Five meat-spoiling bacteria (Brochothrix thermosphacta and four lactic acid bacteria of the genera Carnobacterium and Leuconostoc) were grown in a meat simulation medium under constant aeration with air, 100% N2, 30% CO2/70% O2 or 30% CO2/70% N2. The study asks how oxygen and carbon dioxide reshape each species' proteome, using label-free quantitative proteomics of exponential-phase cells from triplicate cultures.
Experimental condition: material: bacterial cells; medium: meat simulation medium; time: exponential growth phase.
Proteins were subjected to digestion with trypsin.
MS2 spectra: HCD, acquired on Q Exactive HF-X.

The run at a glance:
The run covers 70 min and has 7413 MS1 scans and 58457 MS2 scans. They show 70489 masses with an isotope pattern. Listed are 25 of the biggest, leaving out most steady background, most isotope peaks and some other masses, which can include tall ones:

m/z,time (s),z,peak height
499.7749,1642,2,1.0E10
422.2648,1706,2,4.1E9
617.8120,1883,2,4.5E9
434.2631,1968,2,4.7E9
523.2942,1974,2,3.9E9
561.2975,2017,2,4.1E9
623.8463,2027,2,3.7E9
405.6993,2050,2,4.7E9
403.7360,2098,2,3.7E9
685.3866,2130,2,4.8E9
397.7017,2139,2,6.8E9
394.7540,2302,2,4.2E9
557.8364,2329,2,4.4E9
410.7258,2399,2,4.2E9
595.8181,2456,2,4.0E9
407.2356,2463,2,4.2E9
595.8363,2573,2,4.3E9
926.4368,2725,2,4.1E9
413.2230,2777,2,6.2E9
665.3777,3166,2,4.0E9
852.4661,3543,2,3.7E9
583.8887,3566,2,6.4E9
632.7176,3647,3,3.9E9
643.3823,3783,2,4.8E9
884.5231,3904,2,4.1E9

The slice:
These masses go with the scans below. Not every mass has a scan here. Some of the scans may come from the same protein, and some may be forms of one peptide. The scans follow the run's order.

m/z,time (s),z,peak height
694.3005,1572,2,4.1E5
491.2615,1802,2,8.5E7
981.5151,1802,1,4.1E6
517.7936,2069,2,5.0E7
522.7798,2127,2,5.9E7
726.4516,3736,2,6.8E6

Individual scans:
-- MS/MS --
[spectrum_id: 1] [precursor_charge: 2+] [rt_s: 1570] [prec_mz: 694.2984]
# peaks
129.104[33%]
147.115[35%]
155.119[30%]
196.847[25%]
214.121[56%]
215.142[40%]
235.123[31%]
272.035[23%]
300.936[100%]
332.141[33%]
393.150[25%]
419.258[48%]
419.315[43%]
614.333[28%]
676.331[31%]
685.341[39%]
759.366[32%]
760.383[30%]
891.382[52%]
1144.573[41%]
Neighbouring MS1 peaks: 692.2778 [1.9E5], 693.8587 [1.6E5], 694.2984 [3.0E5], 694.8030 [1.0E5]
Interpreted peaks: no ion series assigned
Candidate: unidentified

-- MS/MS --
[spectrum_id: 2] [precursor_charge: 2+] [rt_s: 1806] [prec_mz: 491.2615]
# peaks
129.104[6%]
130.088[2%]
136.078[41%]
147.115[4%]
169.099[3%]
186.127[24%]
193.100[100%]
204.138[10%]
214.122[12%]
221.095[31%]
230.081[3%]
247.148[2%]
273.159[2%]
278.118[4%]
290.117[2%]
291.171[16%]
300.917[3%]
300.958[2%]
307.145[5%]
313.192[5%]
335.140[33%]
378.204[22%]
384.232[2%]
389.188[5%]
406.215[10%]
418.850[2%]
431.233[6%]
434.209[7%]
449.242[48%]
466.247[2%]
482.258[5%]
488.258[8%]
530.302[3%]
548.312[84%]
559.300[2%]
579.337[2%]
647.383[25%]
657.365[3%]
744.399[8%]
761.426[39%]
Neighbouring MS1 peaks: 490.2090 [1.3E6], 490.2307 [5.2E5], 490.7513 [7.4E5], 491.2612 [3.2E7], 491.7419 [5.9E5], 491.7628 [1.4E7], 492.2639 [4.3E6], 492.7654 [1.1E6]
Interpreted peaks: 129.104 (y1-H2O) | 130.088 (y1-NH3) | 136.078 (imm(Y)) | 147.115 (y1) | 186.127 (y2-H2O) | 193.100 (a2) | 204.138 (y2) | 214.122 (NV internal) | 221.095 (b2) | 273.159 (y3-H2O) | 278.118 (YN internal) | 291.171 (y3) | 307.145 (a3) | 313.192 (NVV internal) | 335.140 (b3) | 378.204 (y4) | 384.232 (NVVA internal) | 406.215 (a4) | 431.233 (y5-H2O) | 434.209 (b4) | 449.242 (y5) | 482.258 (prec-H2O^2+) | 530.302 (y6-H2O) | 548.312 (y6) | 647.383 (y7) | 744.399 (y8-NH3) | 761.426 (y8)
Candidate: GYNVVASSGK (confidence 99%)

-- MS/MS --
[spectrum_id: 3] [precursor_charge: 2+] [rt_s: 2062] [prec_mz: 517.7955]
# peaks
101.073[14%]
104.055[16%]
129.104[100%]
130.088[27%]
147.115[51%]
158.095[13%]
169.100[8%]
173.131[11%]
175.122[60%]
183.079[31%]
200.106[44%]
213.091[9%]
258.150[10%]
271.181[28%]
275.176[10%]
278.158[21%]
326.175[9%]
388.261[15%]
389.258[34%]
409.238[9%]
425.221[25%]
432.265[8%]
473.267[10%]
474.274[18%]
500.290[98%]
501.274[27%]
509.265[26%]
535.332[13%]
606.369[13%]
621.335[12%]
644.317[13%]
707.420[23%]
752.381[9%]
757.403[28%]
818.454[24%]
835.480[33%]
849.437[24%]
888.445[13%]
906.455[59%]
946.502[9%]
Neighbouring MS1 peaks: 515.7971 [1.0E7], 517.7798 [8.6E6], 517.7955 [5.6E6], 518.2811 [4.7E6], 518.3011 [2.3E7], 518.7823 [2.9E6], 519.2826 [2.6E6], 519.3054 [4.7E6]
Interpreted peaks: 101.073 (imm(Q)) | 129.104 (y1-H2O) | 130.088 (y1-NH3) | 147.115 (y1) | 183.079 (b2-NH3) | 200.106 (b2) | 258.150 (y2-NH3) | 275.176 (y2) | 388.261 (y3) | 409.238 (y7-H2O^2+) | 473.267 (y8-H2O^2+) | 535.332 (y4) | 606.369 (y5) | 707.420 (y6) | 818.454 (y7-NH3) | 835.480 (y7)
Candidate: AQQTAFLQK (confidence 99%)
Likely also present: KGPMTEIMK (2+, m/z 517.78): 278.158 (y2) | 621.335 (y5) | 644.317 (b6) | 752.381 (y6) | 757.403 (b7) | 849.437 (y7) | 888.445 (b8) | 906.455 (y8)

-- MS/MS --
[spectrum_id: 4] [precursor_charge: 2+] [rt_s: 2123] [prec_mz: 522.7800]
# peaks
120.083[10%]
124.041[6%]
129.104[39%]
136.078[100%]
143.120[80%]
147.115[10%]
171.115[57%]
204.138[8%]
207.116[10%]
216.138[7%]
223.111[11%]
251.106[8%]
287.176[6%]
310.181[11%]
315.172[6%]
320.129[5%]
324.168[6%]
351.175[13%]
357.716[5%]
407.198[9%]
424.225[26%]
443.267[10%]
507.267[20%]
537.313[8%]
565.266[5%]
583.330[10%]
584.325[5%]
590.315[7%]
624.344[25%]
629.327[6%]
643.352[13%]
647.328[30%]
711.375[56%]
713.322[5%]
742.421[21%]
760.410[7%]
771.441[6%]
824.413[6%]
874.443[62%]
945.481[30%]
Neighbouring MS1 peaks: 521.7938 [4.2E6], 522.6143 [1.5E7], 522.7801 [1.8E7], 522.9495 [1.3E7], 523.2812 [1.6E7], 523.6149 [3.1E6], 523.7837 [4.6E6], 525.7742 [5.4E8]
Interpreted peaks: 129.104 (y1-H2O) | 136.078 (imm(Y)) | 143.120 (a2) | 147.115 (y1) | 171.115 (b2) | 223.111 (YS-CO internal) | 251.106 (YS internal) | 310.181 (y2) | 315.172 (SIN internal) | 407.198 (y3-NH3) | 424.225 (y3) | 537.313 (y4) | 624.344 (y5) | 711.375 (y6) | 874.443 (y7) | 945.481 (y8)
Candidate: VAYSSINYK (confidence 99%)

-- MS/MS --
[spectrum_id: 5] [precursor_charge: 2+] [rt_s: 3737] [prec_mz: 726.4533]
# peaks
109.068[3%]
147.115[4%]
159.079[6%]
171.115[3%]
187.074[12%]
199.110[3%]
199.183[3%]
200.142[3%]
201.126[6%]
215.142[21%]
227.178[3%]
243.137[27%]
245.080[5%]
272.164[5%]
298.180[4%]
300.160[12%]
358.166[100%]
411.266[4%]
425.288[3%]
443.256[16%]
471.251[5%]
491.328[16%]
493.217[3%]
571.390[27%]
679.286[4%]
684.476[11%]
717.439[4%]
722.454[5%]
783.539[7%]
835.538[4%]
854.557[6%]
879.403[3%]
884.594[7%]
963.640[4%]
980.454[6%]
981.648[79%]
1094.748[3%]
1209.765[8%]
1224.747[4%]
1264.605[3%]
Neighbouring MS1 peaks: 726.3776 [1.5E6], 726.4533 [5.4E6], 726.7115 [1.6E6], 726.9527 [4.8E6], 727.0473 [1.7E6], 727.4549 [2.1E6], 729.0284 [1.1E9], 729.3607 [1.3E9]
Interpreted peaks: 147.115 (y1) | 171.115 (PT-CO internal) | 199.110 (PT internal) | 199.183 (LL-CO internal) | 201.126 (TV internal) | 215.142 (a2) | 227.178 (LL internal) | 243.137 (b2) | 245.080 (ED internal) | 298.180 (PTV internal) | 358.166 (b3) | 411.266 (LPTV internal) | 443.256 (a4) | 471.251 (b4) | 491.328 (y9^2+) | 571.390 (y5) | 684.476 (y6) | 717.439 (prec-H2O^2+) | 783.539 (y7) | 884.594 (y8) | 963.640 (y9-H2O) | 981.648 (y9) | 1209.765 (y11)
Candidate: LEDLPTVLPTLLK (confidence 99%)

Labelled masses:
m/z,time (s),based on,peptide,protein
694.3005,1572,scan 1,unknown,-
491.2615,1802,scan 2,GYNVVASSGK,Oxidoreductase (A0A1D2LPR6)
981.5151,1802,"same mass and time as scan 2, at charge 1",GYNVVASSGK,Oxidoreductase (A0A1D2LPR6)
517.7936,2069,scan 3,AQQTAFLQK,Oxidoreductase (A0A1D2LPR6)
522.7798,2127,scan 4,VAYSSINYK,Oxidoreductase (A0A1D2LPR6)
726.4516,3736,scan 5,LEDLPTVLPTLLK,Oxidoreductase (A0A1D2LPR6)

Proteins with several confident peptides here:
- Scans 2, 3, 4 and 5: 4 peptides of Oxidoreductase (CNY62_03560, A0A1D2LPR6). These scans cover residues 38-46, 175-193 and 307-319 of its 330 residues.